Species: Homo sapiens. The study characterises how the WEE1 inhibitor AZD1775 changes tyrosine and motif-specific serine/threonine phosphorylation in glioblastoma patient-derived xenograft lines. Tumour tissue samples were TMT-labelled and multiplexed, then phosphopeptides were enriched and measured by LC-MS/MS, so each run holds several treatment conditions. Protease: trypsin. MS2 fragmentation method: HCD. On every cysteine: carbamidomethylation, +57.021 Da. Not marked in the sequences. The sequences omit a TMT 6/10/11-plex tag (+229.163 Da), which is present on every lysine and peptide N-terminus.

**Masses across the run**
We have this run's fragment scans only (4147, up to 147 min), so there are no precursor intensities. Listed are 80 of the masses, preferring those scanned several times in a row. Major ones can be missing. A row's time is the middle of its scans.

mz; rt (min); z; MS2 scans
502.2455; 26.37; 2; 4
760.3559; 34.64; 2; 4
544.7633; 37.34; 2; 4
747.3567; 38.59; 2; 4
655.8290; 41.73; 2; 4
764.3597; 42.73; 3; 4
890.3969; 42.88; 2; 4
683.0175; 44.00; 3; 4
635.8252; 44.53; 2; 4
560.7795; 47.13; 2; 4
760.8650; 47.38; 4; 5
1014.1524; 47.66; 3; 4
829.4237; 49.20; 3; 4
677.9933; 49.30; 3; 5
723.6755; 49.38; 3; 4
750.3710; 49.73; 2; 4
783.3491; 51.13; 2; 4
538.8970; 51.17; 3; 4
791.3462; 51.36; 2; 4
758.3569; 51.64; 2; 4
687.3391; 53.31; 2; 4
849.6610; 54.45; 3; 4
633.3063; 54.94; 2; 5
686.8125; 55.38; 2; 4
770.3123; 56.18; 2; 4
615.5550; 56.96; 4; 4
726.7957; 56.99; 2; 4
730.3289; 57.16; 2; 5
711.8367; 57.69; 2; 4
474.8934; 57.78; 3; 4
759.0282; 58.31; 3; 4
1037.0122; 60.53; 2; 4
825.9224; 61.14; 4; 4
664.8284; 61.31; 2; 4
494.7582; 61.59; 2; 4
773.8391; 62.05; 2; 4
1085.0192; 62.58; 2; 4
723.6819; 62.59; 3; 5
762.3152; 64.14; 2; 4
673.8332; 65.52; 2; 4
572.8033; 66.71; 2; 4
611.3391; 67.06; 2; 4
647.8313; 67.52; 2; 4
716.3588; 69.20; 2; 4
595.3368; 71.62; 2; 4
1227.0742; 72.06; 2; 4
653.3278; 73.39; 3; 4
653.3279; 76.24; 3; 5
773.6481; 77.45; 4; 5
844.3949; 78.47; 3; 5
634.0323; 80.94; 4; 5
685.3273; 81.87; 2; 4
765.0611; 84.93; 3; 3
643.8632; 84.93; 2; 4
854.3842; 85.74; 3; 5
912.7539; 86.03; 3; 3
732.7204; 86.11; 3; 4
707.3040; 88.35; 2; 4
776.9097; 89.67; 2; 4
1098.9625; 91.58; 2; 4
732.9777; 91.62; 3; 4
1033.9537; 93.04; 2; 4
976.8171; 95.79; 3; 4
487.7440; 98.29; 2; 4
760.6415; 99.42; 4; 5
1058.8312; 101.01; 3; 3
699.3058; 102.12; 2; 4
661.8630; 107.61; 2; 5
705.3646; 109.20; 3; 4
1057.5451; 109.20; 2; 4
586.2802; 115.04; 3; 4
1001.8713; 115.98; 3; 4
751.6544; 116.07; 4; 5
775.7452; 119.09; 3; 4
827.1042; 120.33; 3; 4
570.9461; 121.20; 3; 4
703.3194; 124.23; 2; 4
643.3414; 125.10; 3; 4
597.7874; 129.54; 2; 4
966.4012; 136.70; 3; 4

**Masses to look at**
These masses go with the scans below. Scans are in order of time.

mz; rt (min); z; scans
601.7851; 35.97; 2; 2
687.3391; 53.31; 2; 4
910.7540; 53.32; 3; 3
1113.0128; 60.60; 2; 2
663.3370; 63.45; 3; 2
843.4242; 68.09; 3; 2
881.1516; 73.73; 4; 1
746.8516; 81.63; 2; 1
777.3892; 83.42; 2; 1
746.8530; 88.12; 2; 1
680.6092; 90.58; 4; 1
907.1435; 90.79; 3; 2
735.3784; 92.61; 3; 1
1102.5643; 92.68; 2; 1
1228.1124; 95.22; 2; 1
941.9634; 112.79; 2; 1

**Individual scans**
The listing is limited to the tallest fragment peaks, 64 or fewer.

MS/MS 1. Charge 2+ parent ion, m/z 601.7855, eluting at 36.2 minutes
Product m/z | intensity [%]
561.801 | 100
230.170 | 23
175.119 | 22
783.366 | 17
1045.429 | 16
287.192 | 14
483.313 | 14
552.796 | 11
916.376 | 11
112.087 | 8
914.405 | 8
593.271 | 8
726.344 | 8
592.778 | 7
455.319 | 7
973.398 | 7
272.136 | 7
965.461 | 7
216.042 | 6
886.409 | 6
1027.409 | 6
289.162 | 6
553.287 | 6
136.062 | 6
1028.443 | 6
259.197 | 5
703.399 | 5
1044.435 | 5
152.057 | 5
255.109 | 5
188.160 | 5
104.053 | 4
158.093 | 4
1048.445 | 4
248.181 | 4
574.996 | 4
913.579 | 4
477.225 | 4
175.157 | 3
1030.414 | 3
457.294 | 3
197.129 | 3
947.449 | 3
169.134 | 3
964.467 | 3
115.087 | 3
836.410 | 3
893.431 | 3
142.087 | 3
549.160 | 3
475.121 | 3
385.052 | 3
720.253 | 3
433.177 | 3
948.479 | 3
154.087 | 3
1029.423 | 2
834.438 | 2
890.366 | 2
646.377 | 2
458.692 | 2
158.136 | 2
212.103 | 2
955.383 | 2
Fragment annotation:
175.119 y1
289.162 y2
477.225 y4
720.253 y5
916.376 y7
458.692 y7²⁺
287.192 b1
483.313 b3
726.344 b4
783.366 b5
914.405 b6
1028.443 b7
158.093 y1-NH3
272.136 y2-NH3
259.197 a1
455.319 a3
886.409 a6
552.796 precursor-H3PO4²⁺
592.778 precursor-H2O²⁺
593.271 precursor-NH3²⁺
104.053 immonium M
112.087 immonium R-NH3
216.042 immonium Y(ph)
230.170 cleaved tag
Top candidate: GPVY(+79.97)GMNR
Probability: 99%

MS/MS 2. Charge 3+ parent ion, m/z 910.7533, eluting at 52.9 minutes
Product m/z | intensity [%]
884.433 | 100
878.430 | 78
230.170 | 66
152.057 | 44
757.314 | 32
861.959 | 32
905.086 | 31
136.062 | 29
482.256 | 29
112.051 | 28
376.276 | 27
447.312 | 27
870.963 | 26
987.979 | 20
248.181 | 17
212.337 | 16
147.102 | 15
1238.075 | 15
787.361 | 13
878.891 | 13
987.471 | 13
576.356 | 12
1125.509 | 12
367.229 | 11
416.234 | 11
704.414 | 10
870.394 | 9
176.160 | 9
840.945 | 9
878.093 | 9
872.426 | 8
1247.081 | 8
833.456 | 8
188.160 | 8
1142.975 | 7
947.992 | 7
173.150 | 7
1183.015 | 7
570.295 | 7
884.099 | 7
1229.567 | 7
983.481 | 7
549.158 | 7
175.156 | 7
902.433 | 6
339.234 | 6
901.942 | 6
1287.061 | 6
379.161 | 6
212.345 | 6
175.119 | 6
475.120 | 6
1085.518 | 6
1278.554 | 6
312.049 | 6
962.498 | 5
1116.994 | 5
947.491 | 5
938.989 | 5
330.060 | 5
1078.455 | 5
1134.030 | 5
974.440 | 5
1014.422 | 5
Fragment annotation:
376.276 y1
447.312 y2
576.356 y3
704.414 y4
833.456 y5
962.498 y6
987.471 y13²⁺
367.229 b1
482.256 b2
757.314 b4
379.161 b4²⁺
870.394 b5
983.481 b6
570.295 b7²⁺
339.234 a1
878.093 precursor-H3PO4³⁺
905.086 precursor-NH3³⁺
230.170 cleaved tag
987.979 y13²⁺ isotope
Top candidate: HDCDLLREQY(+79.97)EEEQEAK
Probability: 99%

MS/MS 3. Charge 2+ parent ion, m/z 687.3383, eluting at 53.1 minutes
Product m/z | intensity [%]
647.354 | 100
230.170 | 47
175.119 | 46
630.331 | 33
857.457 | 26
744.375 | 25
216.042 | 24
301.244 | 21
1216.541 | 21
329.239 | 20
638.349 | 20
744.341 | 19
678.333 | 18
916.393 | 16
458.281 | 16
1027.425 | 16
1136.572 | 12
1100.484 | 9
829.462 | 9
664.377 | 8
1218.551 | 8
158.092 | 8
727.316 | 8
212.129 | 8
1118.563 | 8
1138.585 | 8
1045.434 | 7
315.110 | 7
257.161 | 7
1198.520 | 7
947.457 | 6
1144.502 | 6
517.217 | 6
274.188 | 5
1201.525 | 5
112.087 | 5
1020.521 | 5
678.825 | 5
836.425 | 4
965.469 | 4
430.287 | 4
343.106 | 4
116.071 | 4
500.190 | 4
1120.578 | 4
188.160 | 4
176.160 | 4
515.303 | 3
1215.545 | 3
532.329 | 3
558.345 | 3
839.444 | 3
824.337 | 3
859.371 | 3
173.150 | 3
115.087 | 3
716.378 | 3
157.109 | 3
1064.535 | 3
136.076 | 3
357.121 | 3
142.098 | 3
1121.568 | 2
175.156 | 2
Fragment annotation:
175.119 y1
274.188 y2
517.217 y3
744.341 y5
859.371 y6
916.393 y7
1045.434 y8
329.239 b1
458.281 b2
515.303 b3
630.331 b4
744.375 b5
857.457 b6
1100.484 b7
157.109 y1-H2O
158.092 y1-NH3
257.161 y2-NH3
500.190 y3-NH3
727.316 y5-NH3
1027.425 y8-H2O
839.444 b6-H2O
301.244 a1
430.287 a2
716.378 a5
829.462 a6
638.349 precursor-H3PO4²⁺
678.333 precursor-H2O²⁺
678.825 precursor-NH3²⁺
315.110 int Y(+79.97)V-CO
343.106 int Y(+79.97)V
357.121 int IY(+79.97)
112.087 immonium R-NH3
136.076 immonium Y
216.042 immonium Y(ph)
230.170 cleaved tag
Top candidate: VEGDNIY(+79.97)VR
Probability: 99%

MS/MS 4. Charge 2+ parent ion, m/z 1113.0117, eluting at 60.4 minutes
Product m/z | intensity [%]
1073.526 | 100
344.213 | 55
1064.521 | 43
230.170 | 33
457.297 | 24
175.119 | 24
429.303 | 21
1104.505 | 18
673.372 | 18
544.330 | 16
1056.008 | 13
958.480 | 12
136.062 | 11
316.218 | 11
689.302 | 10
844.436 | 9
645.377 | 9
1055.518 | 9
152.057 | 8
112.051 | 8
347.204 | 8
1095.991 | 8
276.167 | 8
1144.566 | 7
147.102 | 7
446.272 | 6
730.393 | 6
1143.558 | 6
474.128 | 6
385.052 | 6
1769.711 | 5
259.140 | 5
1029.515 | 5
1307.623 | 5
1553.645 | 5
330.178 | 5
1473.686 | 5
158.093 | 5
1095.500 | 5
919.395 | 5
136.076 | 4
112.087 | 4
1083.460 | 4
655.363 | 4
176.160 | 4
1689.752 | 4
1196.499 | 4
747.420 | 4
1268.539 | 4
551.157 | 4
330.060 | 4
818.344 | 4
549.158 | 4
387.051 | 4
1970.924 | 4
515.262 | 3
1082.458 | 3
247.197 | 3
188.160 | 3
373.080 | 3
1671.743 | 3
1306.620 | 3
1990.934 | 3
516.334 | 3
Fragment annotation:
175.119 y1
276.167 y2
347.204 y3
446.272 y4
689.302 y5
818.344 y6
919.395 y7
1082.458 y8
1196.499 y9
344.213 b1
457.297 b2
544.330 b3
673.372 b4
730.393 b5
844.436 b6
958.480 b7
1029.515 b8
1143.558 b9
1306.620 b10
158.093 y1-NH3
259.140 y2-NH3
330.178 y3-NH3
655.363 b4-H2O
316.218 a1
429.303 a2
516.334 a3
645.377 a4
1104.505 precursor-NH3²⁺
373.080 int EY(+79.97)
474.128 int TEY(+79.97)
112.087 immonium R-NH3
136.076 immonium Y
230.170 cleaved tag
1083.460 y8 isotope
1144.566 b9 isotope
Top candidate: NLSEGNNANYTEY(+79.97)VATR
Probability: 99%

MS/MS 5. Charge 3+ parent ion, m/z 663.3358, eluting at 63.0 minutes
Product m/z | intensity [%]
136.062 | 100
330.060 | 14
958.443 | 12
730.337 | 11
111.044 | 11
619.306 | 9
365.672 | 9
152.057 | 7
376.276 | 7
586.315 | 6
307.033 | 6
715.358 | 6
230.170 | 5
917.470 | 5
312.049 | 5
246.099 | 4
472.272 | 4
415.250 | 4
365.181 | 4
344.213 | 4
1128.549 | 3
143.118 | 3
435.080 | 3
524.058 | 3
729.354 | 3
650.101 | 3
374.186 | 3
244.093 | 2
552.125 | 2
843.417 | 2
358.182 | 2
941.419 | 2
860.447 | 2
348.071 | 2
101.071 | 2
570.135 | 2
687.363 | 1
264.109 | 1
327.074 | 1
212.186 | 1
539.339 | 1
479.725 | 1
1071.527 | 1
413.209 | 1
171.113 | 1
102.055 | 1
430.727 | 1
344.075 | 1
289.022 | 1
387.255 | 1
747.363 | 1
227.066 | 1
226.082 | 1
Fragment annotation:
376.276 y1
619.306 y2
747.363 y3
374.186 y3²⁺
860.447 y4
430.727 y4²⁺
917.470 y5
344.213 b1
415.250 b2
472.272 b3
586.315 b4
715.358 b5
843.417 b6
958.443 b7
1071.527 b8
1128.549 b9
729.354 y3-H2O
730.337 y3-NH3
365.672 y3-NH3²⁺
941.419 b7-NH3
387.255 a2
687.363 a5
101.071 immonium Q
102.055 immonium E
230.170 cleaved tag
Top candidate: NAGNEQDLGIQY(+79.97)K
Probability: 99%

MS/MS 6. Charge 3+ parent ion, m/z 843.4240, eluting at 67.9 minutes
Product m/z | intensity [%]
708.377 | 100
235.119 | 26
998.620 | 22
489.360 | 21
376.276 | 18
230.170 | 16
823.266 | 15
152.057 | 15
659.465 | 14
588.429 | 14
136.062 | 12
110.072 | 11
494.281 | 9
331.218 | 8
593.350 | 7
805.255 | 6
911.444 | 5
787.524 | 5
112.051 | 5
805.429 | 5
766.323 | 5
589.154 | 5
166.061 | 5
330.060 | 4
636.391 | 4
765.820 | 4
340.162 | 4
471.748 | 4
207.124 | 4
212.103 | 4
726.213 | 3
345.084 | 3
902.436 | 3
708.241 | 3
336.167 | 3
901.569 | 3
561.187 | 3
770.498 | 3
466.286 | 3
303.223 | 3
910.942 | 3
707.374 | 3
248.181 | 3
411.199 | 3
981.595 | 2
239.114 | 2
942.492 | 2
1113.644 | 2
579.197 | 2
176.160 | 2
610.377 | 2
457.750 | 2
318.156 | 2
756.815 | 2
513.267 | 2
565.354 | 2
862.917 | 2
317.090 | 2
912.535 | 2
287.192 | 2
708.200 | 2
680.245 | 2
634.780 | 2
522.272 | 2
Fragment annotation:
376.276 y1
489.360 y2
588.429 y3
659.465 y4
787.524 y5
901.569 y6
998.620 y7
1113.644 y8
910.942 y13²⁺
331.218 b1
494.281 b2
593.350 b3
708.377 b4
805.429 b5
942.492 b6
471.748 b6²⁺
522.272 b7²⁺
765.820 b10²⁺
770.498 y5-NH3
981.595 y7-NH3
902.436 y13-NH3²⁺
513.267 b7-H2O²⁺
634.780 b8-H2O²⁺
756.815 b10-H2O²⁺
303.223 a1
466.286 a2
565.354 a3
207.124 int PH-CO
212.103 int PN
235.119 int PH
239.114 int HT
317.090 int TY(+79.97)-CO
318.156 int PHT-H2O
336.167 int PHT
340.162 int PNQ
345.084 int TY(+79.97)
411.199 int PNQA
579.197 int PHTY(+79.97)
589.154 int TY(+79.97)ED
708.241 int PHTY(+79.97)E
823.266 int PHTY(+79.97)ED
110.072 immonium H
230.170 cleaved tag
766.323 b10²⁺ isotope
911.444 y13²⁺ isotope
Top candidate: TYVDPHTY(+79.97)EDPNQAVLK
Probability: 95%

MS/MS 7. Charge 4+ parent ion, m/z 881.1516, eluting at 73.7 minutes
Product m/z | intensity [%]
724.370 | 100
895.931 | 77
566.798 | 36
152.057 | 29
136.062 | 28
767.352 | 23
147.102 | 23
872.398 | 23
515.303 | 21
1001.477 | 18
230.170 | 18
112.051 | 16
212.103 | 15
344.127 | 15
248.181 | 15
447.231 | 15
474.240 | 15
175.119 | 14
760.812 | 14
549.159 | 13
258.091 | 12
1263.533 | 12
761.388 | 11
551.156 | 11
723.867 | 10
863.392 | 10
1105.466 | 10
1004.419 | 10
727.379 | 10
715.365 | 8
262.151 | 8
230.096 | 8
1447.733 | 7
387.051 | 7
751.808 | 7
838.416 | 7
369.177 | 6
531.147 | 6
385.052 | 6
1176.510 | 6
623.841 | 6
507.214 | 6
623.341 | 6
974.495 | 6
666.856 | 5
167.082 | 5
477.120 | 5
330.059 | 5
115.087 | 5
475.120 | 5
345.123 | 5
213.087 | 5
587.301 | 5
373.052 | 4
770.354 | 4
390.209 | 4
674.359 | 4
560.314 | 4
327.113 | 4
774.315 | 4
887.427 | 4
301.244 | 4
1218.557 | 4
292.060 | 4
Fragment annotation:
175.119 y1
262.151 y2
390.209 y3
447.231 y4
560.314 y5
674.359 y6
761.388 y7
1004.419 y8
1105.466 y9
1176.510 y10
1263.533 y11
760.812 y13²⁺
474.240 b2
566.798 b6²⁺
623.341 b7²⁺
666.856 b8²⁺
1447.733 b9
724.370 b9²⁺
838.416 b11²⁺
895.931 b12²⁺
1001.477 b14²⁺
751.808 y13-H2O²⁺
715.365 b9-H2O²⁺
212.103 int PN
213.087 int DP
230.096 int PC-CO
258.091 int PC
327.113 int PCS-H2O
344.127 int DPM
345.123 int PCS
230.170 cleaved tag
623.841 b7²⁺ isotope
Top candidate: EDGKEDISDPMDPNPCSATY(+79.97)SNLGQSR
Probability: 99%

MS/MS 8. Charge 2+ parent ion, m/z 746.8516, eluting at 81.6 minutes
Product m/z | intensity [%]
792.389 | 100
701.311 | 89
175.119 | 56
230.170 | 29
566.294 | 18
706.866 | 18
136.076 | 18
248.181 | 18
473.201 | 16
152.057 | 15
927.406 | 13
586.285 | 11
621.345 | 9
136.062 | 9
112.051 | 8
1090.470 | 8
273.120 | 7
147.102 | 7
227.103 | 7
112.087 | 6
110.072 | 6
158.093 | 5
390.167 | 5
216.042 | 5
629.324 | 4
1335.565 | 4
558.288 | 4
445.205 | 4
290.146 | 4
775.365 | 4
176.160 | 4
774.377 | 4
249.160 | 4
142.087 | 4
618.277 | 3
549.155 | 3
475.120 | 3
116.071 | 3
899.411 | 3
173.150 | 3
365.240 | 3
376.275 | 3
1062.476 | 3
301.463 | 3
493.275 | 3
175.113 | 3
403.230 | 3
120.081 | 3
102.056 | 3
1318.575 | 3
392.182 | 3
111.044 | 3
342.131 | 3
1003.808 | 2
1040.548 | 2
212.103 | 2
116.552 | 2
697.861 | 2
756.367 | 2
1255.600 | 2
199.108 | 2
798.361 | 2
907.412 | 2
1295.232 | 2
Fragment annotation:
175.119 y1
290.146 y2
403.230 y3
566.294 y4
792.389 y6
907.412 y7
473.201 b1
586.285 b2
701.311 b3
798.361 b4
927.406 b5
1090.470 b6
1318.575 b8
158.093 y1-NH3
273.120 y2-NH3
774.377 y6-H2O
775.365 y6-NH3
445.205 a1
558.288 a2
899.411 a5
1062.476 a6
697.861 precursor-H3PO4²⁺
199.108 int PE-CO
227.103 int PE
342.131 int DPE
390.167 int PEY
392.182 int YID
618.277 int PEYID
102.056 immonium E
112.087 immonium R-NH3
136.076 immonium Y
216.042 immonium Y(ph)
230.170 cleaved tag
Top candidate: Y(+79.97)LDPEYIDR
Probability: 99%

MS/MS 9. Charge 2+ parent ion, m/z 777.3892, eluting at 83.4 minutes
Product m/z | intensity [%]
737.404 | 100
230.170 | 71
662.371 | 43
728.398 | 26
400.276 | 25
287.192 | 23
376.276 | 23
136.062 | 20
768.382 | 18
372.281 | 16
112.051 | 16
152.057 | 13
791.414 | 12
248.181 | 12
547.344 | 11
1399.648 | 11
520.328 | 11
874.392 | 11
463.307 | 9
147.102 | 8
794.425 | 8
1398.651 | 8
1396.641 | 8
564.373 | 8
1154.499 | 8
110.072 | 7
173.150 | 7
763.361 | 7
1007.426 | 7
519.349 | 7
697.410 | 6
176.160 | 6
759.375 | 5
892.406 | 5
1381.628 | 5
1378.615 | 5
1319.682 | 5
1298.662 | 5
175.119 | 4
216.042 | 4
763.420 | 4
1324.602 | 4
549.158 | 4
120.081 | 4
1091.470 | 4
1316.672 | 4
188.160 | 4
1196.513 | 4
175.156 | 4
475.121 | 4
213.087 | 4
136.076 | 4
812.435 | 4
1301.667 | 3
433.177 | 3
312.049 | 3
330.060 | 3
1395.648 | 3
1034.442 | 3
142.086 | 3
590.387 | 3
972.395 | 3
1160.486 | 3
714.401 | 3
Fragment annotation:
376.276 y1
463.307 y2
520.328 y3
763.361 y4
892.406 y5
1007.426 y6
1154.499 y7
287.192 b1
400.276 b2
547.344 b3
662.371 b4
791.414 b5
1034.442 b6
1091.470 b7
874.392 y5-H2O
1160.486 b8-H2O
372.281 a2
519.349 a3
763.420 a5
728.398 precursor-H3PO4²⁺
768.382 precursor-H2O²⁺
120.081 immonium F
136.076 immonium Y
216.042 immonium Y(ph)
230.170 cleaved tag
Top candidate: GLFDEY(+79.97)GSK
Probability: 99%

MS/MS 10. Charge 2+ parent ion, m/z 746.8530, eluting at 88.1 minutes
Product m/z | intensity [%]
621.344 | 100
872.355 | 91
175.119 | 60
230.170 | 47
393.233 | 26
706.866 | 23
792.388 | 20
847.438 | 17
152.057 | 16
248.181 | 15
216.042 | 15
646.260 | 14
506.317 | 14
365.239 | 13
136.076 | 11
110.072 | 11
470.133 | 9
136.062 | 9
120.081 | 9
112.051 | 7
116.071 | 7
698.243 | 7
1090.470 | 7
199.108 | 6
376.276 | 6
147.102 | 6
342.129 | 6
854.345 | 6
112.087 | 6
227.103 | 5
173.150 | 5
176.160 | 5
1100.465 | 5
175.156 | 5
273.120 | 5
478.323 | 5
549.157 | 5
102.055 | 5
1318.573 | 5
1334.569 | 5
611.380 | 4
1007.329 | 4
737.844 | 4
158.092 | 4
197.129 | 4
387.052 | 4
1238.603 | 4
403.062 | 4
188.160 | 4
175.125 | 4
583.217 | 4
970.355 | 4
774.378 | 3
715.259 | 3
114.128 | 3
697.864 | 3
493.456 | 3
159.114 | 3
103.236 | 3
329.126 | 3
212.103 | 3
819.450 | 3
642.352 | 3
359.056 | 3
The same precursor as scan 8, but 6 min later. A modification may sit on another residue here, which would move the fragments between the two sites. The peaks in common include that scan's b6, b8 and y1.
Fragment annotation:
175.119 y1
646.260 y4
872.355 y6
1100.465 y8
393.233 b1
506.317 b2
621.344 b3
847.438 b5
1090.470 b6
1318.573 b8
158.092 y1-NH3
273.120 y2-NH3
854.345 y6-H2O
970.355 y7-NH3
365.239 a1
478.323 a2
819.450 a5
697.864 precursor-H3PO4²⁺
737.844 precursor-H2O²⁺
199.108 int PE-CO
227.103 int PE
342.129 int DPE
470.133 int PEY(+79.97)
583.217 int PEY(+79.97)I
698.243 int PEY(+79.97)ID
102.055 immonium E
112.087 immonium R-NH3
136.076 immonium Y
216.042 immonium Y(ph)
230.170 cleaved tag
Top candidate: YLDPEY(+79.97)IDR
Probability: 99%

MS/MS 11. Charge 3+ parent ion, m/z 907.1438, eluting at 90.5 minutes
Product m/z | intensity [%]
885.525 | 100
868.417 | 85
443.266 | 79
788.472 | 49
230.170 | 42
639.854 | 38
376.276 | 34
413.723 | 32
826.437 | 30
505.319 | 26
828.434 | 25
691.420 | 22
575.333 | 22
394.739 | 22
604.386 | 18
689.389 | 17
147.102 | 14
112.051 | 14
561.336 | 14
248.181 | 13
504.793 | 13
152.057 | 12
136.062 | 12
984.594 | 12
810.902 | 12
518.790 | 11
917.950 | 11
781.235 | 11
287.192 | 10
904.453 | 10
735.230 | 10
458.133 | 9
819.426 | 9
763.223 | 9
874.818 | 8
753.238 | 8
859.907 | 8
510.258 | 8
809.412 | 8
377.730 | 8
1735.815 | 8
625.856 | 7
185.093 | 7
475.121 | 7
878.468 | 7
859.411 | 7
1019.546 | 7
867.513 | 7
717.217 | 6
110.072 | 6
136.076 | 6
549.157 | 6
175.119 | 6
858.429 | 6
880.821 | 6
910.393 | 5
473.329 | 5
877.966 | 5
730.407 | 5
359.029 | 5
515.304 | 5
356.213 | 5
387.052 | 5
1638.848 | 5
Fragment annotation:
376.276 y1
505.319 y2
604.386 y3
691.420 y4
788.472 y5
394.739 y5²⁺
885.525 y6
443.266 y6²⁺
984.594 y7
287.192 b1
826.437 b6
413.723 b6²⁺
518.790 b8²⁺
575.333 b9²⁺
639.854 b10²⁺
689.389 b11²⁺
810.902 b12²⁺
1735.815 b13
868.417 b13²⁺
917.950 b14²⁺
867.513 y6-H2O
809.412 b6-NH3
1019.546 b8-NH3
859.411 b13-H2O²⁺
859.907 b13-NH3²⁺
185.093 int PS
458.133 int VY(+79.97)D
510.258 int PPSVE
136.076 immonium Y
230.170 cleaved tag
Top candidate: GPNGRDPLLEVY(+79.97)DVPPSVEK
Probability: 99%

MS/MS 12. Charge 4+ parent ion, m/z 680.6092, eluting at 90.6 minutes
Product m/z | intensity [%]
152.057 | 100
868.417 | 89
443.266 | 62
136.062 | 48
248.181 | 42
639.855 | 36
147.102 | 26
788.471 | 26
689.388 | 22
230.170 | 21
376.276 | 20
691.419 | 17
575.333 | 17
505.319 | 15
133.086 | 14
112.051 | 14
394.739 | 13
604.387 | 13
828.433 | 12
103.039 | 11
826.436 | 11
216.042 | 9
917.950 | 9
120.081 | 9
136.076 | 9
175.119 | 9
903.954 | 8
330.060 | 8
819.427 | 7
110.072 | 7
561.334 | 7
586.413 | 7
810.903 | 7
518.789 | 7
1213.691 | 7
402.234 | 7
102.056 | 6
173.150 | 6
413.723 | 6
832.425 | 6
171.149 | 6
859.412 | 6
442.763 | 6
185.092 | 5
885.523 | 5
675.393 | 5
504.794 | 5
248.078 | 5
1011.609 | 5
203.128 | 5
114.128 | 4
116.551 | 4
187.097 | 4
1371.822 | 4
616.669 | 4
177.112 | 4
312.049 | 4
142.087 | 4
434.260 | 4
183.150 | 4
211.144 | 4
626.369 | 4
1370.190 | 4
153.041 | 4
Same neutral mass as scan 11, at another charge and at about the same time. The peaks in common include that scan's y1, y2, y3, y4, y5, y5²⁺, y6 and y6²⁺.
Fragment annotation:
376.276 y1
505.319 y2
604.387 y3
691.419 y4
788.471 y5
394.739 y5²⁺
885.523 y6
443.266 y6²⁺
826.436 b6
413.723 b6²⁺
518.789 b8²⁺
575.333 b9²⁺
639.855 b10²⁺
689.388 b11²⁺
810.903 b12²⁺
868.417 b13²⁺
917.950 b14²⁺
434.260 y6-H2O²⁺
859.412 b13-H2O²⁺
183.150 int PL-CO
185.092 int PS
211.144 int PL
102.056 immonium E
136.076 immonium Y
216.042 immonium Y(ph)
230.170 cleaved tag
Top candidate: GPNGRDPLLEVY(+79.97)DVPPSVEK
Probability: 99%

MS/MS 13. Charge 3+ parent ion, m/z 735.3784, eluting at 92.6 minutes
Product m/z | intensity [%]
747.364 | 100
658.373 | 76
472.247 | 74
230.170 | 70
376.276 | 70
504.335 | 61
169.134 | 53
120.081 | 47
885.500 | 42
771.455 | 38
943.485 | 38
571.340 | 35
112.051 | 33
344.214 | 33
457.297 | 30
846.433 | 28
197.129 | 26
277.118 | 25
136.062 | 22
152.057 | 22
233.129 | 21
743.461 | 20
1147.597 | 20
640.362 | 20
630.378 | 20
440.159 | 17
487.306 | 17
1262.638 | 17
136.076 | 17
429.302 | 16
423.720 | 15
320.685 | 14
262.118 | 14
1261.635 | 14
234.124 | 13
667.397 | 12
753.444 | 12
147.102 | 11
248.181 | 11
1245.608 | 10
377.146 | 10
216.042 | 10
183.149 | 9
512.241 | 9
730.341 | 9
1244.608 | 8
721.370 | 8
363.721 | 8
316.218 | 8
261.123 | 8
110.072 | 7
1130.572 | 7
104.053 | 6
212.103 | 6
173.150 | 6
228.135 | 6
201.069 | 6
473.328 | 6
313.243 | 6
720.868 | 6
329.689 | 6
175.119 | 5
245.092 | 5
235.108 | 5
Fragment annotation:
376.276 y1
504.335 y2
747.364 y3
846.433 y4
423.720 y4²⁺
943.485 y5
472.247 y5²⁺
344.214 b1
457.297 b2
571.340 b3
658.373 b4
771.455 b5
885.500 b6
1147.597 b8
1261.635 b9
487.306 y2-NH3
730.341 y3-NH3
640.362 b4-H2O
753.444 b5-H2O
1130.572 b8-NH3
1244.608 b9-NH3
316.218 a1
429.302 a2
630.378 a4
743.461 a5
169.134 int PV-CO
197.129 int PV
212.103 int NP
228.135 int IN
234.124 int NF-CO
262.118 int NF
377.146 int NFD
440.159 int PVY(+79.97)
120.081 immonium F
136.076 immonium Y
216.042 immonium Y(ph)
230.170 cleaved tag
1245.608 b9-NH3 isotope
1262.638 b9 isotope
Top candidate: NINSINFDNPVY(+79.97)QK
Probability: 99%

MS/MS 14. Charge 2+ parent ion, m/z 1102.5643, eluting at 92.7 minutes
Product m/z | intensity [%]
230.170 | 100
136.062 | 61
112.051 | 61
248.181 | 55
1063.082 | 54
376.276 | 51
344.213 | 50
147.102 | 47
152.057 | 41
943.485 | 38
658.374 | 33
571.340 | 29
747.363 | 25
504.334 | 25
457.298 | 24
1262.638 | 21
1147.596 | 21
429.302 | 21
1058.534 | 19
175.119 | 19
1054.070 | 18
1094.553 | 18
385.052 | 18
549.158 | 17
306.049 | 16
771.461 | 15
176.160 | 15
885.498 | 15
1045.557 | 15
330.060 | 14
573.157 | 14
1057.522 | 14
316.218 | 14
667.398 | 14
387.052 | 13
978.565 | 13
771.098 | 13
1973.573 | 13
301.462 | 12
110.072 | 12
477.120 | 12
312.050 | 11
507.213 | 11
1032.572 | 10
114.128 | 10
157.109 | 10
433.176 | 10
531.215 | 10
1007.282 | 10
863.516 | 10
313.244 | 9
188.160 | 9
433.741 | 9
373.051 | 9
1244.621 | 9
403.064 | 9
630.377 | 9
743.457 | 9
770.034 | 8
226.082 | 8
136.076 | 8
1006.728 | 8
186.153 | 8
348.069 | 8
Same neutral mass as scan 13, in a different charge state and at about the same time. The peaks in common include scan 13's b4, b5, b6, b8, y1, y2, y3 and y5.
Fragment annotation:
376.276 y1
504.334 y2
747.363 y3
943.485 y5
1057.522 y6
344.213 b1
457.298 b2
571.340 b3
658.374 b4
771.461 b5
885.498 b6
1032.572 b7
1147.596 b8
1244.621 b9-NH3
316.218 a1
429.302 a2
630.377 a4
743.457 a5
136.076 immonium Y
230.170 cleaved tag
Top candidate: NINSINFDNPVY(+79.97)QK
Probability: 99%

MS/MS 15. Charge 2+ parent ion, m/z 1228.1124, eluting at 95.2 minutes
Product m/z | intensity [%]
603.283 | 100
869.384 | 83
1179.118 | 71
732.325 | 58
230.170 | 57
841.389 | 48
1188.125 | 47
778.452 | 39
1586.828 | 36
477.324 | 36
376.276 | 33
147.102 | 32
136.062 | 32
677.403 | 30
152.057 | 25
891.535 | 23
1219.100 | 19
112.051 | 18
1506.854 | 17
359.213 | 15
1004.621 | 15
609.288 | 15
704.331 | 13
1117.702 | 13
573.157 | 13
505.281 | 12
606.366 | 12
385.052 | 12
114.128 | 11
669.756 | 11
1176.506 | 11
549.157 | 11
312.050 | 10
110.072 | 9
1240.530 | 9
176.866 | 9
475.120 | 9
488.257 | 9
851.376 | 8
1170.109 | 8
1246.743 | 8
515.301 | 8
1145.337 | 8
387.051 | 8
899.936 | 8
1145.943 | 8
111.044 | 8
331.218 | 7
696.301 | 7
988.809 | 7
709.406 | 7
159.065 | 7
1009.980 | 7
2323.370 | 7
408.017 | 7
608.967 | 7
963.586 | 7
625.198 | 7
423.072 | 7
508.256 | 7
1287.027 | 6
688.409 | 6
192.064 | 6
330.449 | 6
Fragment annotation:
376.276 y1
477.324 y2
606.366 y3
677.403 y4
778.452 y5
891.535 y6
1004.621 y7
1117.702 y8
1246.743 y9
1586.828 y11
359.213 b1
488.257 b2
603.283 b3
732.325 b4
869.384 b5
669.756 b8²⁺
851.376 b5-H2O
331.218 a1
704.331 a4
841.389 a5
1179.118 precursor-H3PO4²⁺
1219.100 precursor-H2O²⁺
696.301 int PY(+79.97)ELL
110.072 immonium H
230.170 cleaved tag
Top candidate: EEDEHPY(+79.97)ELLLTAETK
Probability: 99%

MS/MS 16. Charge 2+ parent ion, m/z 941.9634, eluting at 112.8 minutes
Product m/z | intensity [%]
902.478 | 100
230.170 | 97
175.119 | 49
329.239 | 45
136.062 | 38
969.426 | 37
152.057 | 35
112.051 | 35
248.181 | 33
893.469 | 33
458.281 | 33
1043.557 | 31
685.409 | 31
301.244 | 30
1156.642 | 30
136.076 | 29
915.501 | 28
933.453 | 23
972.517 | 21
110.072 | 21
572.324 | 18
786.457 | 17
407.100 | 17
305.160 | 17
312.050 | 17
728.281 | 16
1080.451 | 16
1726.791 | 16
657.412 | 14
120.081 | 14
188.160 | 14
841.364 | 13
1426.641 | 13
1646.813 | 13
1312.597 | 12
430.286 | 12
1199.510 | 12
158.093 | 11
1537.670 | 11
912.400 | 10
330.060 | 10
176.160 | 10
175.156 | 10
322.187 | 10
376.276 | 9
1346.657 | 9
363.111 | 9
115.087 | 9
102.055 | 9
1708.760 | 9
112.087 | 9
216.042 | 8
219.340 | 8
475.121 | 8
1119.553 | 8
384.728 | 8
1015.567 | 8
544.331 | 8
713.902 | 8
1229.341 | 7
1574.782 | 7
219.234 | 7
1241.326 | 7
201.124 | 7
Fragment annotation:
175.119 y1
322.187 y2
728.281 y4
841.364 y5
912.400 y6
969.426 y7
329.239 b1
430.286 b2
544.331 b3
657.412 b4
158.093 y1-NH3
305.160 y2-NH3
1080.451 y8-H2O
1537.670 y12-NH3
301.244 a1
933.453 precursor-NH3²⁺
102.055 immonium E
112.087 immonium R-NH3
120.081 immonium F
136.076 immonium Y
216.042 immonium Y(ph)
230.170 cleaved tag
Top candidate: VTNLQEGAIYY(+79.97)FR
Probability: 50%
Close rivals: VTNLQEGAIY(+79.97)YFR, probability 40%
These differ only in where the modification sits.

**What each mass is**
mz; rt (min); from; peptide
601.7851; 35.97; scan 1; GPVY(+79.97)GMNR
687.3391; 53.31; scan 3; VEGDNIY(+79.97)VR
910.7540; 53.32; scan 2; HDCDLLREQY(+79.97)EEEQEAK
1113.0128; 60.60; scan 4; NLSEGNNANYTEY(+79.97)VATR
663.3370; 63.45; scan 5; NAGNEQDLGIQY(+79.97)K
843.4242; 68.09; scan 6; TYVDPHTY(+79.97)EDPNQAVLK
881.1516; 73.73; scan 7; EDGKEDISDPMDPNPCSATY(+79.97)SNLGQSR
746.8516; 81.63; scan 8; Y(+79.97)LDPEYIDR
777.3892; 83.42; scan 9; GLFDEY(+79.97)GSK
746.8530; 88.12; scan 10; YLDPEY(+79.97)IDR
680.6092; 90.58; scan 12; GPNGRDPLLEVY(+79.97)DVPPSVEK
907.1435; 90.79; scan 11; GPNGRDPLLEVY(+79.97)DVPPSVEK
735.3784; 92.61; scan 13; NINSINFDNPVY(+79.97)QK
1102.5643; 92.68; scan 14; NINSINFDNPVY(+79.97)QK
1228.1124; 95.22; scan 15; EEDEHPY(+79.97)ELLLTAETK
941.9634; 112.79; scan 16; VTNLQEGAIYY(+79.97)FR (site uncertain)